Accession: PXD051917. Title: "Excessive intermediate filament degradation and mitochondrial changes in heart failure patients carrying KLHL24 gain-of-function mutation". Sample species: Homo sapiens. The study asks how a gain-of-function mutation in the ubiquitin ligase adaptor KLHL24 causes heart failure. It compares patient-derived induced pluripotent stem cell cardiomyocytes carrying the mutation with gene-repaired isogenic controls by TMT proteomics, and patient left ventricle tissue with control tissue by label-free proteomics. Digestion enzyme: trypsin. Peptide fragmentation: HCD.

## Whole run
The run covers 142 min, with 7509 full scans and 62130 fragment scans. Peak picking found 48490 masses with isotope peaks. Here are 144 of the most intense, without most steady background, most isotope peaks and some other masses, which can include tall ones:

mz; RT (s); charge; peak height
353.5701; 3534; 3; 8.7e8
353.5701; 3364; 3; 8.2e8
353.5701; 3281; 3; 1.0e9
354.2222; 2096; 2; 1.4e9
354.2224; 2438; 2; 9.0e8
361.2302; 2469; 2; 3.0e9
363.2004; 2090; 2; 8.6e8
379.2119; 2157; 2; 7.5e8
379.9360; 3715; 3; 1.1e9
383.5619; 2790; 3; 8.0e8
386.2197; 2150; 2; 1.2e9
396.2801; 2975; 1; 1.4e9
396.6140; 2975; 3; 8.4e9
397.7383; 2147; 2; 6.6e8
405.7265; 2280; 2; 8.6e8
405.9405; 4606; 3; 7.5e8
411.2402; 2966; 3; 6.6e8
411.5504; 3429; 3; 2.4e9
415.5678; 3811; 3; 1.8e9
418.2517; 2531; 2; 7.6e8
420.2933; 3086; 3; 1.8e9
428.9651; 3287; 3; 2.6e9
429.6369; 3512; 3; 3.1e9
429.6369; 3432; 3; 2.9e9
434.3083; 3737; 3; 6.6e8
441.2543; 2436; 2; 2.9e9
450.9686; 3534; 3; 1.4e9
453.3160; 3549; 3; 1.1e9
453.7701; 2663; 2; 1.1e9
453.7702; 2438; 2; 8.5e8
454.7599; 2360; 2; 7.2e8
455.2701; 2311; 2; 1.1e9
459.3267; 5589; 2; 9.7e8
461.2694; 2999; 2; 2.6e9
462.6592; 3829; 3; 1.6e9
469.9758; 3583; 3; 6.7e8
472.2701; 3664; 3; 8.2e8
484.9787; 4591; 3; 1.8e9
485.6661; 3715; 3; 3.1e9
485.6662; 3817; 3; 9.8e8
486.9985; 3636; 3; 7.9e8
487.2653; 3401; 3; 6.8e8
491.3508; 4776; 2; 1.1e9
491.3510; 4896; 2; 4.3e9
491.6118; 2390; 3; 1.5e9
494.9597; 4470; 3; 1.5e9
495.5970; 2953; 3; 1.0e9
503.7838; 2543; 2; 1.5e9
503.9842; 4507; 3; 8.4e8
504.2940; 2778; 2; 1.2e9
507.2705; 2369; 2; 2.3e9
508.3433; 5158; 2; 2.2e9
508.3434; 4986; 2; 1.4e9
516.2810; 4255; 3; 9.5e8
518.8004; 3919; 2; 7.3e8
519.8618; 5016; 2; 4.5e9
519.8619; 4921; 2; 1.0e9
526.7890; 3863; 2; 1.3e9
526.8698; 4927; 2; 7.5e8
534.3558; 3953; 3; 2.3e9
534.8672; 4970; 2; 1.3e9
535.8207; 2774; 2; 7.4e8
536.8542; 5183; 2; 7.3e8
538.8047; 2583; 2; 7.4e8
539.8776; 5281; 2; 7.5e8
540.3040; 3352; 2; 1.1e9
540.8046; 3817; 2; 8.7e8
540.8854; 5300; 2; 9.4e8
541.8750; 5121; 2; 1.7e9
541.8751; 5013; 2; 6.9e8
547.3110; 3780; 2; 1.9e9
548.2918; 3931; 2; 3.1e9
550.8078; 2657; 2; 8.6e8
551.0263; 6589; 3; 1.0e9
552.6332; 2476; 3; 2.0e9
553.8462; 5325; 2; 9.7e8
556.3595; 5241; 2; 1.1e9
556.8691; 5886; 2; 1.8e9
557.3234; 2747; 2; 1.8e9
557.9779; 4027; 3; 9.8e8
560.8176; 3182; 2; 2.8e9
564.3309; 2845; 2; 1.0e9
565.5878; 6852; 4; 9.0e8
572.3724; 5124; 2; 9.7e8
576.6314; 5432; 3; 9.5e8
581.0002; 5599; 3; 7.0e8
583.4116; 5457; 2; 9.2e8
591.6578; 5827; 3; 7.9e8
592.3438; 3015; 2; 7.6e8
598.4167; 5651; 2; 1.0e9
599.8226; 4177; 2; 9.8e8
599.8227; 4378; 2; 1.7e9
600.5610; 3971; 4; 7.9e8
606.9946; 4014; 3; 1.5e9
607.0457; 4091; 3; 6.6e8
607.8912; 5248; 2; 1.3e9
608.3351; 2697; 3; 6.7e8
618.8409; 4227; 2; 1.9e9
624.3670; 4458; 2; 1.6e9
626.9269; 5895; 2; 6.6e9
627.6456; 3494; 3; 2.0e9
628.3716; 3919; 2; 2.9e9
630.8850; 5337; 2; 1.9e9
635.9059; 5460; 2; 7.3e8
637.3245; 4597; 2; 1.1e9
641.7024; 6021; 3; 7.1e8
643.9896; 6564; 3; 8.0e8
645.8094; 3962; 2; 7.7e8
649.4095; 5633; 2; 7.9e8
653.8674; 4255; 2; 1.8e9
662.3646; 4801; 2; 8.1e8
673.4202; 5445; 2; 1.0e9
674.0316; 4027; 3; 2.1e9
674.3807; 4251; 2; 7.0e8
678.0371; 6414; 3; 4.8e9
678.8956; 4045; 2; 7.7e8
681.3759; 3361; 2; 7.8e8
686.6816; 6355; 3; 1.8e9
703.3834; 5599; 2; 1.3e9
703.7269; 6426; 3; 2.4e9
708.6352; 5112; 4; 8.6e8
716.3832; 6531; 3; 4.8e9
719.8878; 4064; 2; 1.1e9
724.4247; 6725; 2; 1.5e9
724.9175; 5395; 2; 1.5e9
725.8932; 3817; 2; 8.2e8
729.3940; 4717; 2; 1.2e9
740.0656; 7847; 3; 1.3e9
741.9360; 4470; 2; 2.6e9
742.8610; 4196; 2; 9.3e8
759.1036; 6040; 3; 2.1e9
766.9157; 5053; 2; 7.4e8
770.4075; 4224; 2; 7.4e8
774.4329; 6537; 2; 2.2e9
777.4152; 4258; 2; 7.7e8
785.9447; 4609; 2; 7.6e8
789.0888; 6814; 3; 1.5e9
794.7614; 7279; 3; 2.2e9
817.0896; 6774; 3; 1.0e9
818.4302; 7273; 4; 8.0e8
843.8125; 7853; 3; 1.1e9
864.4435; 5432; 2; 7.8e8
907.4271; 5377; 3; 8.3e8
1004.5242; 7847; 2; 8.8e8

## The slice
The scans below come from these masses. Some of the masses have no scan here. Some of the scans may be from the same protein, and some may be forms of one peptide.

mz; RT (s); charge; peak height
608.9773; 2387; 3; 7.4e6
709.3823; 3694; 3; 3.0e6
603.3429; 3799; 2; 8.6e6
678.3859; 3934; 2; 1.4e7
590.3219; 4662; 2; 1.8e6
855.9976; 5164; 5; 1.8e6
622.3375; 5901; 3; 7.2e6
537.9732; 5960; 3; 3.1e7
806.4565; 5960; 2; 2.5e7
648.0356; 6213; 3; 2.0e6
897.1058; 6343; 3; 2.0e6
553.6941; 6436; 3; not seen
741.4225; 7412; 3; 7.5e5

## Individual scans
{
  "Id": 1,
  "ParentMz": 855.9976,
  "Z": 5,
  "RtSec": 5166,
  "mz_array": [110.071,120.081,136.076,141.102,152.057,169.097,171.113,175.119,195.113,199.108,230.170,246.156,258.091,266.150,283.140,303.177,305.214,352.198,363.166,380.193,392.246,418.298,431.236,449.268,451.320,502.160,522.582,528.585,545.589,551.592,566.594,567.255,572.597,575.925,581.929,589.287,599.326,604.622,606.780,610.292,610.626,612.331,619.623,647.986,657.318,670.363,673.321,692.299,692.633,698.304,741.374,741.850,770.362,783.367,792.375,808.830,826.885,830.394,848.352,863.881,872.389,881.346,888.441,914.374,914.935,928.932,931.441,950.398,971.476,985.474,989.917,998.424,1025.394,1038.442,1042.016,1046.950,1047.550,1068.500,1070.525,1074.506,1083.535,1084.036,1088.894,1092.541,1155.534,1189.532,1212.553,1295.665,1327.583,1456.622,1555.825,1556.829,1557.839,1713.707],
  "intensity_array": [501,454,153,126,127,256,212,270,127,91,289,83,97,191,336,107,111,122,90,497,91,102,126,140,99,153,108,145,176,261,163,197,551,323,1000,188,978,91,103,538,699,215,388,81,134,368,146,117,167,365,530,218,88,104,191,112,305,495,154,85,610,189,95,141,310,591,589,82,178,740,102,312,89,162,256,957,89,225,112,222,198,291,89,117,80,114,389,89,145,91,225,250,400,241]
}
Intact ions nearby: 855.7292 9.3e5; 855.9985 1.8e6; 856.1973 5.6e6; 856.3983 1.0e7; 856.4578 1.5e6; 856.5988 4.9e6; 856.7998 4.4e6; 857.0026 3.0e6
Peak annotations: imm H (110.071), imm F (120.081), imm Y (136.076), internal PA-CO (141.102), internal PA (169.097), internal TP-CO (171.113), y1 (175.119), internal PP (195.113), internal TP (199.108), y2 (246.156), internal PC(cam) (258.091), internal PPA (266.150), internal PAN (283.140), tag ion (305.214), internal PPAN (380.193), b1 (392.246), y4 (431.236), b2 (449.268), internal PC(cam)ED (502.160), b11³⁺ (528.585), b12³⁺ (581.929), y6 (599.326), y12²⁺ (606.780), b3 (612.331), b13³⁺ (619.623), b14³⁺ (657.318), y7 (670.363), b9²⁺ (673.321), y20³⁺ (698.304), b4 (741.374), b10²⁺ (741.850), b11-H2O²⁺ (783.367), b11²⁺ (792.375), y15²⁺ (808.830), y8 (830.394), y16-H2O²⁺ (848.352), b12-NH3²⁺ (863.881), b12²⁺ (872.389), b5 (888.441), y17²⁺ (914.374), b13²⁺ (928.932), y9 (931.441), b14²⁺ (985.474), y19-NH3²⁺ (989.917), y19²⁺ (998.424), y20-NH3²⁺ (1038.442), b15²⁺ (1042.016), y20²⁺ (1046.950), y10 (1068.500), b7 (1074.506), b16-H2O²⁺ (1083.535), b16-NH3²⁺ (1084.036), b16²⁺ (1092.541), y11 (1155.534), b8 (1189.532), y12 (1212.553), y13 (1327.583), y14 (1456.622), y16 (1713.707)
Call: (tmtpro)-SGYEFADDRHTC(cam)ILITPPANPC(cam)EDGSHTC(cam)APAGQAR
Match probability: 0.99
From: Nidogen-2 (NID2, Q14112)

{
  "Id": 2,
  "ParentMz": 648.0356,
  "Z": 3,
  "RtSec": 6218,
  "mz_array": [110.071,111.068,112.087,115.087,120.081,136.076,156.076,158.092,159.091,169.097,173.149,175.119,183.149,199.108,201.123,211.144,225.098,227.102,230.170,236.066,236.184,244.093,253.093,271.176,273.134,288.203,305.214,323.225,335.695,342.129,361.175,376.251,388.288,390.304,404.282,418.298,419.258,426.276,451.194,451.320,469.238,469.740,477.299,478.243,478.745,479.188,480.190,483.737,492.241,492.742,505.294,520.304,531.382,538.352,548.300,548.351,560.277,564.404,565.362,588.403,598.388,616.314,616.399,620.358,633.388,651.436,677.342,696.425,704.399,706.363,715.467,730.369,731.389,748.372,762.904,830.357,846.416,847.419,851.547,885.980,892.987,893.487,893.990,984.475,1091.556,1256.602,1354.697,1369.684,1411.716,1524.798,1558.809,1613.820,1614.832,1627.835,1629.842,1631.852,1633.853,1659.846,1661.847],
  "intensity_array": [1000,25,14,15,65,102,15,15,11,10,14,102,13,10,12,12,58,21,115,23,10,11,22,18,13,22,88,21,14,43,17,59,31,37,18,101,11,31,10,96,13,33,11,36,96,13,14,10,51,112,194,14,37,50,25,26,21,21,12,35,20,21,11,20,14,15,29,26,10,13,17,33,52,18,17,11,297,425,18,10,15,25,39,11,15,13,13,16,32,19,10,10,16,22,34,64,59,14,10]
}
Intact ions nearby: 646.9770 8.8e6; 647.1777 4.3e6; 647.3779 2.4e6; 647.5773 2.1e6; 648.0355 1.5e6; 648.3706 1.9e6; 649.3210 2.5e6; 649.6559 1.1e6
Peak annotations: imm R-NH3 (112.087), y1-NH3 (158.092), y1 (175.119), tag ion (305.214), a1 (390.304), b1 (418.298), y4²⁺ (426.276), b2 (531.382), b3 (588.403), y9²⁺ (706.363), y10²⁺ (762.904), y4 (851.547), b7 (1091.556), y8 (1354.697), y9 (1411.716), y10 (1524.798)
Call: (tmtpro)-LLGPC(cam)MDIMK(tmtpro)R
Match probability: 0.90
From: cAMP-dependent protein kinase type II-alpha regulatory subunit (PRKAR2A, P13861)

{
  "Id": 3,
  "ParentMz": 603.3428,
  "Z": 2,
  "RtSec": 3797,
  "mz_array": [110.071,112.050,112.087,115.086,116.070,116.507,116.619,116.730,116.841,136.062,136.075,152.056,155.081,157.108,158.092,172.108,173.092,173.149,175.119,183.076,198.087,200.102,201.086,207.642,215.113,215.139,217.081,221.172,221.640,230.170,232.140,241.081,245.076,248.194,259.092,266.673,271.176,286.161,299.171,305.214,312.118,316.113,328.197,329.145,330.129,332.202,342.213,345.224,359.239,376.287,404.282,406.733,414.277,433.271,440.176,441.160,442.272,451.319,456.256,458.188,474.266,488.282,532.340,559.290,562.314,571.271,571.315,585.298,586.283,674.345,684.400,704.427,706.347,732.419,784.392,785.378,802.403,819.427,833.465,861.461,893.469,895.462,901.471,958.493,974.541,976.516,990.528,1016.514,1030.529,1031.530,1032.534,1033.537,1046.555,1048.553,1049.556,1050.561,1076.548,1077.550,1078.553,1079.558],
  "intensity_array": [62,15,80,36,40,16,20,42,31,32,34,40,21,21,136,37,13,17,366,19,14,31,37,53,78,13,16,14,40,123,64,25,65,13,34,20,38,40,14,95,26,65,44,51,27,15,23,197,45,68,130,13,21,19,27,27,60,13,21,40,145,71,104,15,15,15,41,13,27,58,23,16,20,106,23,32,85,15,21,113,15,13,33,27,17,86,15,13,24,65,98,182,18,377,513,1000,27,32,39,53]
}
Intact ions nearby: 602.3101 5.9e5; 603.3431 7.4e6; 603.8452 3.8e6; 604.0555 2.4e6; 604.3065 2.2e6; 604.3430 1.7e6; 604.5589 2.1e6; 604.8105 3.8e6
Peak annotations: imm R-NH3 (112.087), y1-H2O (157.108), y1-NH3 (158.092), y1 (175.119), y2-NH3 (215.113), y2 (232.140), tag ion (305.214), internal AEE-H2O (312.118), y3-NH3 (328.197), internal QAE (329.145), internal AEE (330.129), y3 (345.224), a1 (376.287), b1 (404.282), y4-H2O (456.256), internal QAEE (458.188), y4 (474.266), b2 (532.340), y5-H2O (585.298), y5-NH3 (586.283), y6 (674.345), a4 (704.427), b4 (732.419), y7-H2O (784.392), y7-NH3 (785.378), y7 (802.403), a5 (833.465), b5 (861.461), b6 (974.541)
Call: (tmtpro)-VQAEELGR
Match probability: 0.99
From: Inositol hexakisphosphate and diphosphoinositol-pentakisphosphate kinase 2 (PPIP5K2, O43314) (or a close relative)

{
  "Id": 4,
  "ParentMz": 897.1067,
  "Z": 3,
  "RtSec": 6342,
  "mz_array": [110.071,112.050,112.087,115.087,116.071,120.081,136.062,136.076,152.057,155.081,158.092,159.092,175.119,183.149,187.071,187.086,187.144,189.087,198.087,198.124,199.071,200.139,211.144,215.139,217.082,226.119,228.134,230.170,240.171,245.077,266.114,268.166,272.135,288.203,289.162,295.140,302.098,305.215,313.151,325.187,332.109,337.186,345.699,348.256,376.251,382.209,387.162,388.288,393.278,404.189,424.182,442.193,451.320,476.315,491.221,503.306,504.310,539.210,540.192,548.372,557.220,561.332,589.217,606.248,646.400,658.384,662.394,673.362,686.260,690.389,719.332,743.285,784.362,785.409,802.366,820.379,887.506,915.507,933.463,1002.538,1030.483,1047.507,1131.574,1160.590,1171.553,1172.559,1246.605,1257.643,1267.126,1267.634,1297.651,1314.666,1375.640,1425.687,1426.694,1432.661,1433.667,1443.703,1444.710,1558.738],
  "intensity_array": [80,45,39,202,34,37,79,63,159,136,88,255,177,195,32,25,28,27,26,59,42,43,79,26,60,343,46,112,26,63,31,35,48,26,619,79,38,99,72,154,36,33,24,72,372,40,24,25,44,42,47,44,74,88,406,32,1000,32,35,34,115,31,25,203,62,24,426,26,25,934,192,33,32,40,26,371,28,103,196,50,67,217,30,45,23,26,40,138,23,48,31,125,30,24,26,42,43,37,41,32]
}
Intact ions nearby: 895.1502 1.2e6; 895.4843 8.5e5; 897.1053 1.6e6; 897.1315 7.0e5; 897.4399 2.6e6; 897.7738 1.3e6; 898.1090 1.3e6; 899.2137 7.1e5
Peak annotations: imm R-NH3 (112.087), internal GP (155.081), y1-NH3 (158.092), imm W (159.092), y1 (175.119), internal PL-CO (183.149), internal EG (187.071), internal LT-CO (187.144), internal SE-CO (189.087), internal PQ-CO (198.124), internal SE-H2O (199.071), internal LN-CO (200.139), internal PL (211.144), internal LT (215.139), internal SE (217.082), internal PQ (226.119), internal LN (228.134), internal ED (245.077), internal GPL (268.166), y3-NH3 (272.135), y3 (289.162), internal PQS-H2O (295.140), internal DEG (302.098), tag ion (305.215), internal PQS (313.151), internal PLN (325.187), internal SED (332.109), a1 (348.256), b1 (376.251), internal GPLN (382.209), y4-NH3 (387.162), y4 (404.189), internal PQSE (442.193), a2 (476.315), y5 (491.221), b2 (504.310), internal PQSED (557.220), y6-NH3 (589.217), y6 (606.248), a3 (662.394), b3-NH3 (673.362), internal PQSEDE (686.260), b3 (690.389), y7 (719.332), y8-H2O (802.366), y8 (820.379), a5 (887.506), b5 (915.507), y9 (933.463), b6 (1002.538), y10-NH3 (1030.483), y10 (1047.507), b7 (1131.574), y11 (1160.590), b8 (1246.605), y12 (1257.643), y13 (1314.666), b9 (1375.640), y14-H2O (1425.687), y14-H2O isotope (1426.694), b10 (1432.661), b10 isotope (1433.667), y14 (1443.703), y14 isotope (1444.710), y15 (1558.738)
Call: (tmtpro)-AQWPQSEDEGPLNLTLDSDGGR
Match probability: 0.99
From: Isoform 3 of Protein Wiz (WIZ, O95785-3)

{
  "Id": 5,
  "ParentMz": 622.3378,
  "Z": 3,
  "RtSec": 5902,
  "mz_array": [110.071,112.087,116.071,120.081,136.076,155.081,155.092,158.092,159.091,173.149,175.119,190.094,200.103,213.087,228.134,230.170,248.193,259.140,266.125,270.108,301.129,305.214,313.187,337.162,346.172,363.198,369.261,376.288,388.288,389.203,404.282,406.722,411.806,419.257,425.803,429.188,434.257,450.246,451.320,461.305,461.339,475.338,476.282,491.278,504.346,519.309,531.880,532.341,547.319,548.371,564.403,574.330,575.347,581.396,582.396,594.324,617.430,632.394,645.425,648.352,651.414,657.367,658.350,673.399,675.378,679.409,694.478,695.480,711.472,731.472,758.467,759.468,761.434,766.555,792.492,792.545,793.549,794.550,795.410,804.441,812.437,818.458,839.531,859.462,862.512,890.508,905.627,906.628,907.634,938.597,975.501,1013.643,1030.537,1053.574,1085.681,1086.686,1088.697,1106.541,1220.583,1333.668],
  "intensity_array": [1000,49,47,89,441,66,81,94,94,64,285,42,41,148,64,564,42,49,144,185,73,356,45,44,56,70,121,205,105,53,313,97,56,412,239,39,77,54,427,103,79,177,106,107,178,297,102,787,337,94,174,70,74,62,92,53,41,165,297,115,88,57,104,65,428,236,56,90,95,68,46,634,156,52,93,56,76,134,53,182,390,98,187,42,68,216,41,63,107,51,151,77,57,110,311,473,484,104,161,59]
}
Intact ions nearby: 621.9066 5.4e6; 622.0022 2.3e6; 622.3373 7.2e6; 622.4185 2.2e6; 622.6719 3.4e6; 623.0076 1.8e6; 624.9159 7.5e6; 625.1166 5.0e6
Peak annotations: imm H (110.071), imm R-NH3 (112.087), imm Y (136.076), y1-NH3 (158.092), y1 (175.119), internal QA (200.103), internal LN (228.134), y2-NH3 (259.140), internal HQ (266.125), internal YH (301.129), tag ion (305.214), internal QAL (313.187), internal HQA (337.162), y3-NH3 (346.172), y3 (363.198), y7²⁺ (406.722), b1 (419.257), internal YHQ (429.188), internal HQAL (450.246), y4 (476.282), a2 (504.346), b2 (532.341), y5 (547.319), a3 (617.430), b3 (645.425), y6-H2O (657.367), y6-NH3 (658.350), y6 (675.378), a4 (731.472), b4 (759.468), y7 (812.437), a5 (862.512), b5 (890.508), y8 (975.501), b6 (1053.574), y9 (1106.541), y10 (1220.583), y11 (1333.668)
Call: (tmtpro)-NLLNMYHQALSTR
Match probability: 0.99
From: Exocyst complex component 3 (EXOC3, O60645)

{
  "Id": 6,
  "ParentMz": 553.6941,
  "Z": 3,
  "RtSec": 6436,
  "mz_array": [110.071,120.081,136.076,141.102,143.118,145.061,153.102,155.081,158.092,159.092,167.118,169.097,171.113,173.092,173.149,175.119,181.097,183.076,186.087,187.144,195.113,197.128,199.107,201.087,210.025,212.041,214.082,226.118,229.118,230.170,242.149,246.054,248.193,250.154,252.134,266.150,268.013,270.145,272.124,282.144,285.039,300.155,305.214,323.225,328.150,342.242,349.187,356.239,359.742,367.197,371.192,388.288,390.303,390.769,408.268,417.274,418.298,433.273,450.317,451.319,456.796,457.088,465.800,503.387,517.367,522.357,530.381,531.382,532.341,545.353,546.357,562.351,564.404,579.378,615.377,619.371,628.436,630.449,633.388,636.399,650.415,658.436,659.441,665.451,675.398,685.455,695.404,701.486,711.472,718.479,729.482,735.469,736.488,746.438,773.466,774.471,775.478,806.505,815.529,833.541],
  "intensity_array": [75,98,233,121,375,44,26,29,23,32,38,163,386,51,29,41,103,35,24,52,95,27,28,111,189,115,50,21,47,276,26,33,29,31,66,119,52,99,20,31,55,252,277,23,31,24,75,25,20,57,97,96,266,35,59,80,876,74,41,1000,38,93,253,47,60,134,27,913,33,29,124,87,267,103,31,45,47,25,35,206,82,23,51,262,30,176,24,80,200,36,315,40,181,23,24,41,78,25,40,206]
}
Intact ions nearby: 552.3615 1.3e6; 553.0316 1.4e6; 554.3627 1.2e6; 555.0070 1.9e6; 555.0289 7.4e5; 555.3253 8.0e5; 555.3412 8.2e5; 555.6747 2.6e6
Peak annotations: internal PA-CO (141.102), internal AT-H2O (155.081), internal PP-CO (167.118), internal PA (169.097), internal PT-CO (171.113), internal AT (173.092), internal PT-H2O (181.097), internal PP (195.113), internal PT (199.107), internal PAT-H2O (252.134), internal PPA (266.150), internal PAT (270.145), tag ion (305.214), y4-H2O²⁺ (359.742), internal TPPA (367.197), a1 (390.303), y5-H2O²⁺ (408.268), y5²⁺ (417.274), b1 (418.298), y1 (451.319), y6-H2O²⁺ (456.796), y6²⁺ (465.800), a2 (503.387), b2 (531.382), y2 (564.404), b3 (628.436), y3 (665.451), a4 (701.486), b4-H2O (711.472), y4-H2O (718.479), b4 (729.482), y4 (736.488), y5-H2O (815.529), y5 (833.541)
Call: (tmtpro)-ILPTPPATLK(tmtpro)
Match probability: 0.99
From: Inositol hexakisphosphate and diphosphoinositol-pentakisphosphate kinase 2 (PPIP5K2, O43314)

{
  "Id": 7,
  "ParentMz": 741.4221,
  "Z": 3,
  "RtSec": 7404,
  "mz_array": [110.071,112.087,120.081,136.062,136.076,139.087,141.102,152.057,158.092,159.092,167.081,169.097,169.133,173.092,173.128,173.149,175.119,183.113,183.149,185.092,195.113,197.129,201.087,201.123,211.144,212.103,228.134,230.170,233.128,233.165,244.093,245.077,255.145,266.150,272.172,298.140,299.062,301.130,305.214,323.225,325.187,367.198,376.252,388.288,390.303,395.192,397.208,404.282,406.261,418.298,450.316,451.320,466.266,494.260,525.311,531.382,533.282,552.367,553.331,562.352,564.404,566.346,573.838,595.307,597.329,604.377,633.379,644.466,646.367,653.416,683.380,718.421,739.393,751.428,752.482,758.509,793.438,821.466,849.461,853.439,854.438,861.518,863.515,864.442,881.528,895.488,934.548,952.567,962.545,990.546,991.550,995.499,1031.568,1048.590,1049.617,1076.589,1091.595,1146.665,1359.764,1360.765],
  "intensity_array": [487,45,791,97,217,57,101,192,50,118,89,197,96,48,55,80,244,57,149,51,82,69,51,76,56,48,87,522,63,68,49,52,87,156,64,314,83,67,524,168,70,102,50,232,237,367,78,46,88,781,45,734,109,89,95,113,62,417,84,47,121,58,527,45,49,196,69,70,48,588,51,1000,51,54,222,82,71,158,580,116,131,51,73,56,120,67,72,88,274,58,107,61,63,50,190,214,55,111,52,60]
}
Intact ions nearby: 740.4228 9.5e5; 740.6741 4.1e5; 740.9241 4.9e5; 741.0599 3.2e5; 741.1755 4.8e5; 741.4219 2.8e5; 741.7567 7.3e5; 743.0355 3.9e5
Peak annotations: internal PA-CO (141.102), imm W (159.092), internal PA (169.097), internal AE-CO (173.092), internal VT-CO (173.128), internal VT-H2O (183.113), internal PP (195.113), internal AE (201.087), internal VT (201.123), internal NP (212.103), internal LN (228.134), internal PPA (266.150), internal PAE (298.140), internal WN (301.130), tag ion (305.214), internal LNP (325.187), a1 (390.303), internal PPAE (395.192), internal PAEV (397.208), b1 (418.298), y1 (451.320), internal PPAEV (494.260), y7²⁺ (525.311), y2 (552.367), y8²⁺ (573.838), internal PPAEVT (595.307), b2 (604.377), y3 (653.416), b3 (718.421), y4 (752.482), a4 (821.466), b4 (849.461), y5-H2O (863.515), y5 (881.528), y6-H2O (934.548), y6 (952.567), b5 (962.545), a6 (1048.590), y7 (1049.617), b6 (1076.589), y8 (1146.665)
Call: (tmtpro)-IWNMLNPPAEVTTK(tmtpro)
Match probability: 0.99
From: X-ray repair cross-complementing protein 5 (XRCC5, P13010)

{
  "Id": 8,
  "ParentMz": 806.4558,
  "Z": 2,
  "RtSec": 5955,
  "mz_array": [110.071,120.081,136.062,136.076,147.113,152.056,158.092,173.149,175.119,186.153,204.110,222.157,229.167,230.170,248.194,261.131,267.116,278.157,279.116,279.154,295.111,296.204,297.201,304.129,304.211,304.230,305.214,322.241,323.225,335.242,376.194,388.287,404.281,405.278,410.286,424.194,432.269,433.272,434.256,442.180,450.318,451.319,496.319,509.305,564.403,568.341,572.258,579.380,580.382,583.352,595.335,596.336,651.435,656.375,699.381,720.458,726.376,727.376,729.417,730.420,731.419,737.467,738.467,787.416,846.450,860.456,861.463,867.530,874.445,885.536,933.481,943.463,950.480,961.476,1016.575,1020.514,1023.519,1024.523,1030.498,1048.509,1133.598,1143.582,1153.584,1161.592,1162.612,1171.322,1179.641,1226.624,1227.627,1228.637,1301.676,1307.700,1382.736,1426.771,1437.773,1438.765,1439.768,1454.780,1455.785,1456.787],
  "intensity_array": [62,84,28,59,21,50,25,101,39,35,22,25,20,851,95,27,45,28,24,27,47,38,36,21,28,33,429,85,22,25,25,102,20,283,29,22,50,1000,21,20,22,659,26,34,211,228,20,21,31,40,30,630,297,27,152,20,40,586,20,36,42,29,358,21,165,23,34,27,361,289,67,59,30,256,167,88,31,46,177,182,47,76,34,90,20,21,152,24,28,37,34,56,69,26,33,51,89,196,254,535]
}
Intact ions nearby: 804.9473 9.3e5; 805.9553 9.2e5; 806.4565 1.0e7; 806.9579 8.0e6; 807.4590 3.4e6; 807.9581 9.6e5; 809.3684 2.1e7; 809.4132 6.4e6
Peak annotations: imm F (120.081), imm Y (136.076), internal YM-CO (267.116), internal MF (279.116), internal YM (295.111), tag ion (305.214), a1 (405.278), b1 (433.272), internal YMF (442.180), y1 (451.319), y2 (564.403), a2 (568.341), b2 (596.336), y3 (651.435), a3 (699.381), y4-H2O (720.458), b3 (727.376), y4 (738.467), a4 (846.450), y5-H2O (867.530), b4 (874.445), y5 (885.536), a5 (933.481), b5-H2O (943.463), b5 (961.476), y6 (1016.575), a6 (1020.514), b6-H2O (1030.498), b6 (1048.509), a7 (1133.598), b7-H2O (1143.582), b7 (1161.592), y7-NH3 (1162.612), y7 (1179.641)
Call: (tmtpro)-QYMFSSLK(tmtpro)
Match probability: 0.99
From: X-ray repair cross-complementing protein 5 (XRCC5, P13010)

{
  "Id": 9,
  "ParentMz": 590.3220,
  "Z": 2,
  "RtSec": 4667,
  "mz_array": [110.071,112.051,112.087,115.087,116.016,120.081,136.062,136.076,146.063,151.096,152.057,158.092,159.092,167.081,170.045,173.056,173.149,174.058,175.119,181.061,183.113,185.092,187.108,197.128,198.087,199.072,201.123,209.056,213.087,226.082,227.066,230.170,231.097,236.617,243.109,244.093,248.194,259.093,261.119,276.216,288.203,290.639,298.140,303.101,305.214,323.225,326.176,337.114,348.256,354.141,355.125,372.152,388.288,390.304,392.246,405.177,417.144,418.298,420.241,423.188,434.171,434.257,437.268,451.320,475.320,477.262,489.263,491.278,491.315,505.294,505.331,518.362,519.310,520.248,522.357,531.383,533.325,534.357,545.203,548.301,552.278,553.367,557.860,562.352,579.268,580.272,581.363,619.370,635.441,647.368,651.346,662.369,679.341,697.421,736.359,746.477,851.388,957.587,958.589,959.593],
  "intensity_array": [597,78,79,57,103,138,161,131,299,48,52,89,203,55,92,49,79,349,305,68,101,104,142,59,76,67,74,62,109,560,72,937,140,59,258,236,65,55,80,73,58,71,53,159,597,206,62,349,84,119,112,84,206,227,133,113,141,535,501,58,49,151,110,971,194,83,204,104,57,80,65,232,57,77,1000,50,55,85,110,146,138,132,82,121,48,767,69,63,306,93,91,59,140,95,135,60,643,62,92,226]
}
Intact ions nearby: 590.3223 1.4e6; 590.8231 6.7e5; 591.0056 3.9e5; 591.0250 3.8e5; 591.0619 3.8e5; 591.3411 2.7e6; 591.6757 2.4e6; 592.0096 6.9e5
Peak annotations: a1 (146.063), b1 (174.058), b2 (303.101), tag ion (305.214), b3 (417.144), y1 (451.320), y2-NH3 (505.331), y2 (522.357), b4 (545.203), y3 (635.441), y4-NH3 (746.477)
Call: (ac)-MENQLAK(tmtpro)
Match probability: 0.98
From: Peroxisomal carnitine O-octanoyltransferase (CROT, Q9UKG9)

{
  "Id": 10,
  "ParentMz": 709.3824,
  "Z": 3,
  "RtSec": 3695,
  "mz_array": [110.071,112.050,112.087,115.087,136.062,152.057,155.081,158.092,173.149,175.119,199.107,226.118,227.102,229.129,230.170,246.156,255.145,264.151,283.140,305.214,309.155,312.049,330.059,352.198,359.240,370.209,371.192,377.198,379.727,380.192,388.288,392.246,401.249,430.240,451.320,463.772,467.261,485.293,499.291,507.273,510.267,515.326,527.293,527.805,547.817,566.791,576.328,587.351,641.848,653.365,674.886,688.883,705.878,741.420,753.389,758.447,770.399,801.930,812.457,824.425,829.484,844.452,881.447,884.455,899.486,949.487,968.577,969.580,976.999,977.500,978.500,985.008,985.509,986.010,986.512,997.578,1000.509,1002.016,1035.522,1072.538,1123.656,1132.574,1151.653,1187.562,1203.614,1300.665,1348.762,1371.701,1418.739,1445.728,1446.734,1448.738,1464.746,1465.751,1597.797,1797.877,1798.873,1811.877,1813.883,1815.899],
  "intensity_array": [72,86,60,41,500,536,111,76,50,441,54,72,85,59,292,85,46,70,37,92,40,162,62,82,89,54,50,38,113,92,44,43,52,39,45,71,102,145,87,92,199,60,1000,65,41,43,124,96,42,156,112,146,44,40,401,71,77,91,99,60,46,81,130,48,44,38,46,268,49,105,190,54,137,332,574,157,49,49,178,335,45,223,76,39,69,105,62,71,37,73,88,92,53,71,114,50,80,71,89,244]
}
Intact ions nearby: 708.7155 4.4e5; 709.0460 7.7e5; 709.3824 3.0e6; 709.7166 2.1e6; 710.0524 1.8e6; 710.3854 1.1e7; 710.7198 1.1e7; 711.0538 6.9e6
Peak annotations: imm R-NH3 (112.087), y1-NH3 (158.092), y1 (175.119), y2-NH3 (229.129), y2 (246.156), tag ion (305.214), y3 (359.240), b1 (392.246), b2 (507.273), b4²⁺ (527.805), y5 (587.351), b7²⁺ (641.848), b8²⁺ (705.878), b9²⁺ (770.399), y12-NH3²⁺ (801.930), y7 (844.452), b11²⁺ (884.455), y10 (1072.538), y11 (1187.562)
Call: (tmtpro)-SN(deam)K(tmtpro)DGGNQEVEIAR
Match probability: 0.99
From: cAMP-dependent protein kinase type II-alpha regulatory subunit (PRKAR2A, P13861)

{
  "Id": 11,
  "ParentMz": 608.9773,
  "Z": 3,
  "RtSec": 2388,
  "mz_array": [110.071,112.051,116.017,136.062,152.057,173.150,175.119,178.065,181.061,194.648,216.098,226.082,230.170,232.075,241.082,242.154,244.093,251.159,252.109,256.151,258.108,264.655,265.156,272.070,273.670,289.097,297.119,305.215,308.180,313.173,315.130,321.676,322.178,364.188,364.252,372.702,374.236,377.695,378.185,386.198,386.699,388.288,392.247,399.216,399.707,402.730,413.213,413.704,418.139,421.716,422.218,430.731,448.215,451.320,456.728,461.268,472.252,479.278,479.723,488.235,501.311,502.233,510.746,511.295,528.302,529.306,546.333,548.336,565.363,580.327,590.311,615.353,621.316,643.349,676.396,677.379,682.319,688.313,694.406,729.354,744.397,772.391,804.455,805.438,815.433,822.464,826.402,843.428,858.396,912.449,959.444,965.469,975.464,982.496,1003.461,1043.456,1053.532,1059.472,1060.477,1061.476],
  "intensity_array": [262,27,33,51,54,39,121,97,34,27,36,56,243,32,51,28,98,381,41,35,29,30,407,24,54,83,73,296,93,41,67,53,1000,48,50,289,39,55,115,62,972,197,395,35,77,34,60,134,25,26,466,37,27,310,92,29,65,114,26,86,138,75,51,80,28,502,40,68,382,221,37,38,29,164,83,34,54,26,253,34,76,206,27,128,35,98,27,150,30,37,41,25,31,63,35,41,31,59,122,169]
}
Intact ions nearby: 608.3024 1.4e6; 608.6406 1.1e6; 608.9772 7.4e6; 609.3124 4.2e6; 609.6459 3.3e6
Peak annotations: imm H (110.071), internal NE-CO (216.098), internal NE-H2O (226.082), internal AC(cam) (232.075), internal NE (244.093), internal HN (252.109), b2-H2O²⁺ (256.151), internal QE (258.108), b2²⁺ (265.156), internal C(cam)Q (289.097), internal NEA-H2O (297.119), tag ion (305.215), b3-H2O²⁺ (313.173), internal NEA (315.130), b3²⁺ (322.178), a1 (364.252), b4-H2O²⁺ (377.695), b4-NH3²⁺ (378.185), b4²⁺ (386.699), b1 (392.247), y4-H2O²⁺ (402.730), b5-H2O²⁺ (413.213), b5-NH3²⁺ (413.704), internal C(cam)QE (418.139), b5²⁺ (422.218), y1 (451.320), a2 (501.311), b6²⁺ (502.233), b2-H2O (511.295), b2 (529.306), y2-NH3 (548.336), y2 (565.363), a3 (615.353), b3 (643.349), y3-H2O (676.396), y3-NH3 (677.379), y3 (694.406), a4 (744.397), b4 (772.391), y4-H2O (804.455), y4-NH3 (805.438), a5 (815.433), y4 (822.464), b5-NH3 (826.402), b5 (843.428), y5-NH3 (965.469), a6 (975.464), y5 (982.496), b6 (1003.461), y6 (1053.532)
Call: (tmtpro)-SHNEAC(cam)QENK(tmtpro)
Match probability: 0.99
From: Inner nuclear membrane protein Man1 (LEMD3, Q9Y2U8)

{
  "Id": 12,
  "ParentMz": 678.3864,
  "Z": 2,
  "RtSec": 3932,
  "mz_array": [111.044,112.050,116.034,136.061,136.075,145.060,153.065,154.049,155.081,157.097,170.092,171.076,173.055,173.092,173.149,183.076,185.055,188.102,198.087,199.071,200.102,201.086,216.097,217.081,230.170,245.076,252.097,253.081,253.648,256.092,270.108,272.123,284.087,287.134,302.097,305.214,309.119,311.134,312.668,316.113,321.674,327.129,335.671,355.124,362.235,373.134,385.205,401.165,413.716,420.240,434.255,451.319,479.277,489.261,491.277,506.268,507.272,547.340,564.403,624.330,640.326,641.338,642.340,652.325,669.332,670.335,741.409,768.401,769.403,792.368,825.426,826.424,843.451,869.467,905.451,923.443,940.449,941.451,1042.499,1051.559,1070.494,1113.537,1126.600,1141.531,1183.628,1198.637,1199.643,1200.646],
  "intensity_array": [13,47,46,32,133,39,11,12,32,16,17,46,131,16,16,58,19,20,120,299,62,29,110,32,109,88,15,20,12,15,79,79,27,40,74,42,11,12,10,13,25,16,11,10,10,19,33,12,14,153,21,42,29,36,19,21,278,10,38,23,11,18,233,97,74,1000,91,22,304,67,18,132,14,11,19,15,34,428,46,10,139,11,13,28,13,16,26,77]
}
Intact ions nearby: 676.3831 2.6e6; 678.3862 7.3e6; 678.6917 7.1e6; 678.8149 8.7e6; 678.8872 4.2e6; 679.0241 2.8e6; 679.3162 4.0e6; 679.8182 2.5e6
Peak annotations: tag ion (305.214), b1 (362.235), y1 (451.319), y6-NH3²⁺ (489.261), b2 (491.277), y2 (564.403), b5 (792.368), b6 (905.451)
Call: (tmtpro)-GEADDLK(tmtpro)
Match probability: 0.90
From: Nidogen-2 (NID2, Q14112)

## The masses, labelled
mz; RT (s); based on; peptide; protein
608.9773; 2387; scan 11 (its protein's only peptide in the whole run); (tmtpro)-SHNEAC(cam)QENK(tmtpro); LEMD3 (rests on one peptide)
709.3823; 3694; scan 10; (tmtpro)-SN(deam)K(tmtpro)DGGNQEVEIAR; PRKAR2A
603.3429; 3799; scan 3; (tmtpro)-VQAEELGR; PPIP5K2 (or a close relative)
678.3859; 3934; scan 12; (tmtpro)-GEADDLK(tmtpro); NID2
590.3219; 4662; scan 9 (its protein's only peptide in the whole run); (ac)-MENQLAK(tmtpro); CROT (rests on one peptide)
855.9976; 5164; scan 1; (tmtpro)-SGYEFADDRHTC(cam)ILITPPANPC(cam)EDGSHTC(cam)APAGQAR; NID2
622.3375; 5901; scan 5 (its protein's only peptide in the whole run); (tmtpro)-NLLNMYHQALSTR; EXOC3 (rests on one peptide)
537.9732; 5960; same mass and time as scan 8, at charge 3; (tmtpro)-QYMFSSLK(tmtpro); XRCC5
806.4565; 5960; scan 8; (tmtpro)-QYMFSSLK(tmtpro); XRCC5
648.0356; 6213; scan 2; (tmtpro)-LLGPC(cam)MDIMK(tmtpro)R; PRKAR2A
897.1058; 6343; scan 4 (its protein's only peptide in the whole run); (tmtpro)-AQWPQSEDEGPLNLTLDSDGGR; WIZ (rests on one peptide)
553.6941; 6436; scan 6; (tmtpro)-ILPTPPATLK(tmtpro); PPIP5K2
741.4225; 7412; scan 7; (tmtpro)-IWNMLNPPAEVTTK(tmtpro); XRCC5

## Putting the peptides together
- Scans 1 and 12: 2 peptides of Nidogen-2 (NID2, Q14112). These scans cover residues 230-236 and 831-866 of its 1375 residues.
- Scans 2 and 10: 2 peptides of cAMP-dependent protein kinase type II-alpha regulatory subunit (PRKAR2A, P13861). These scans cover residues 316-329 and 370-380 of its 404 residues.
- Scans 3 and 6: 2 peptides of Inositol hexakisphosphate and diphosphoinositol-pentakisphosphate kinase 2 (PPIP5K2, O43314). These scans cover residues 521-528 and 1189-1198 of its 1243 residues. 1 of the peptides could also come from a close relative.
- Scans 7 and 8: 2 peptides of X-ray repair cross-complementing protein 5 (XRCC5, P13010). These scans cover residues 432-439 and 512-525 of its 732 residues.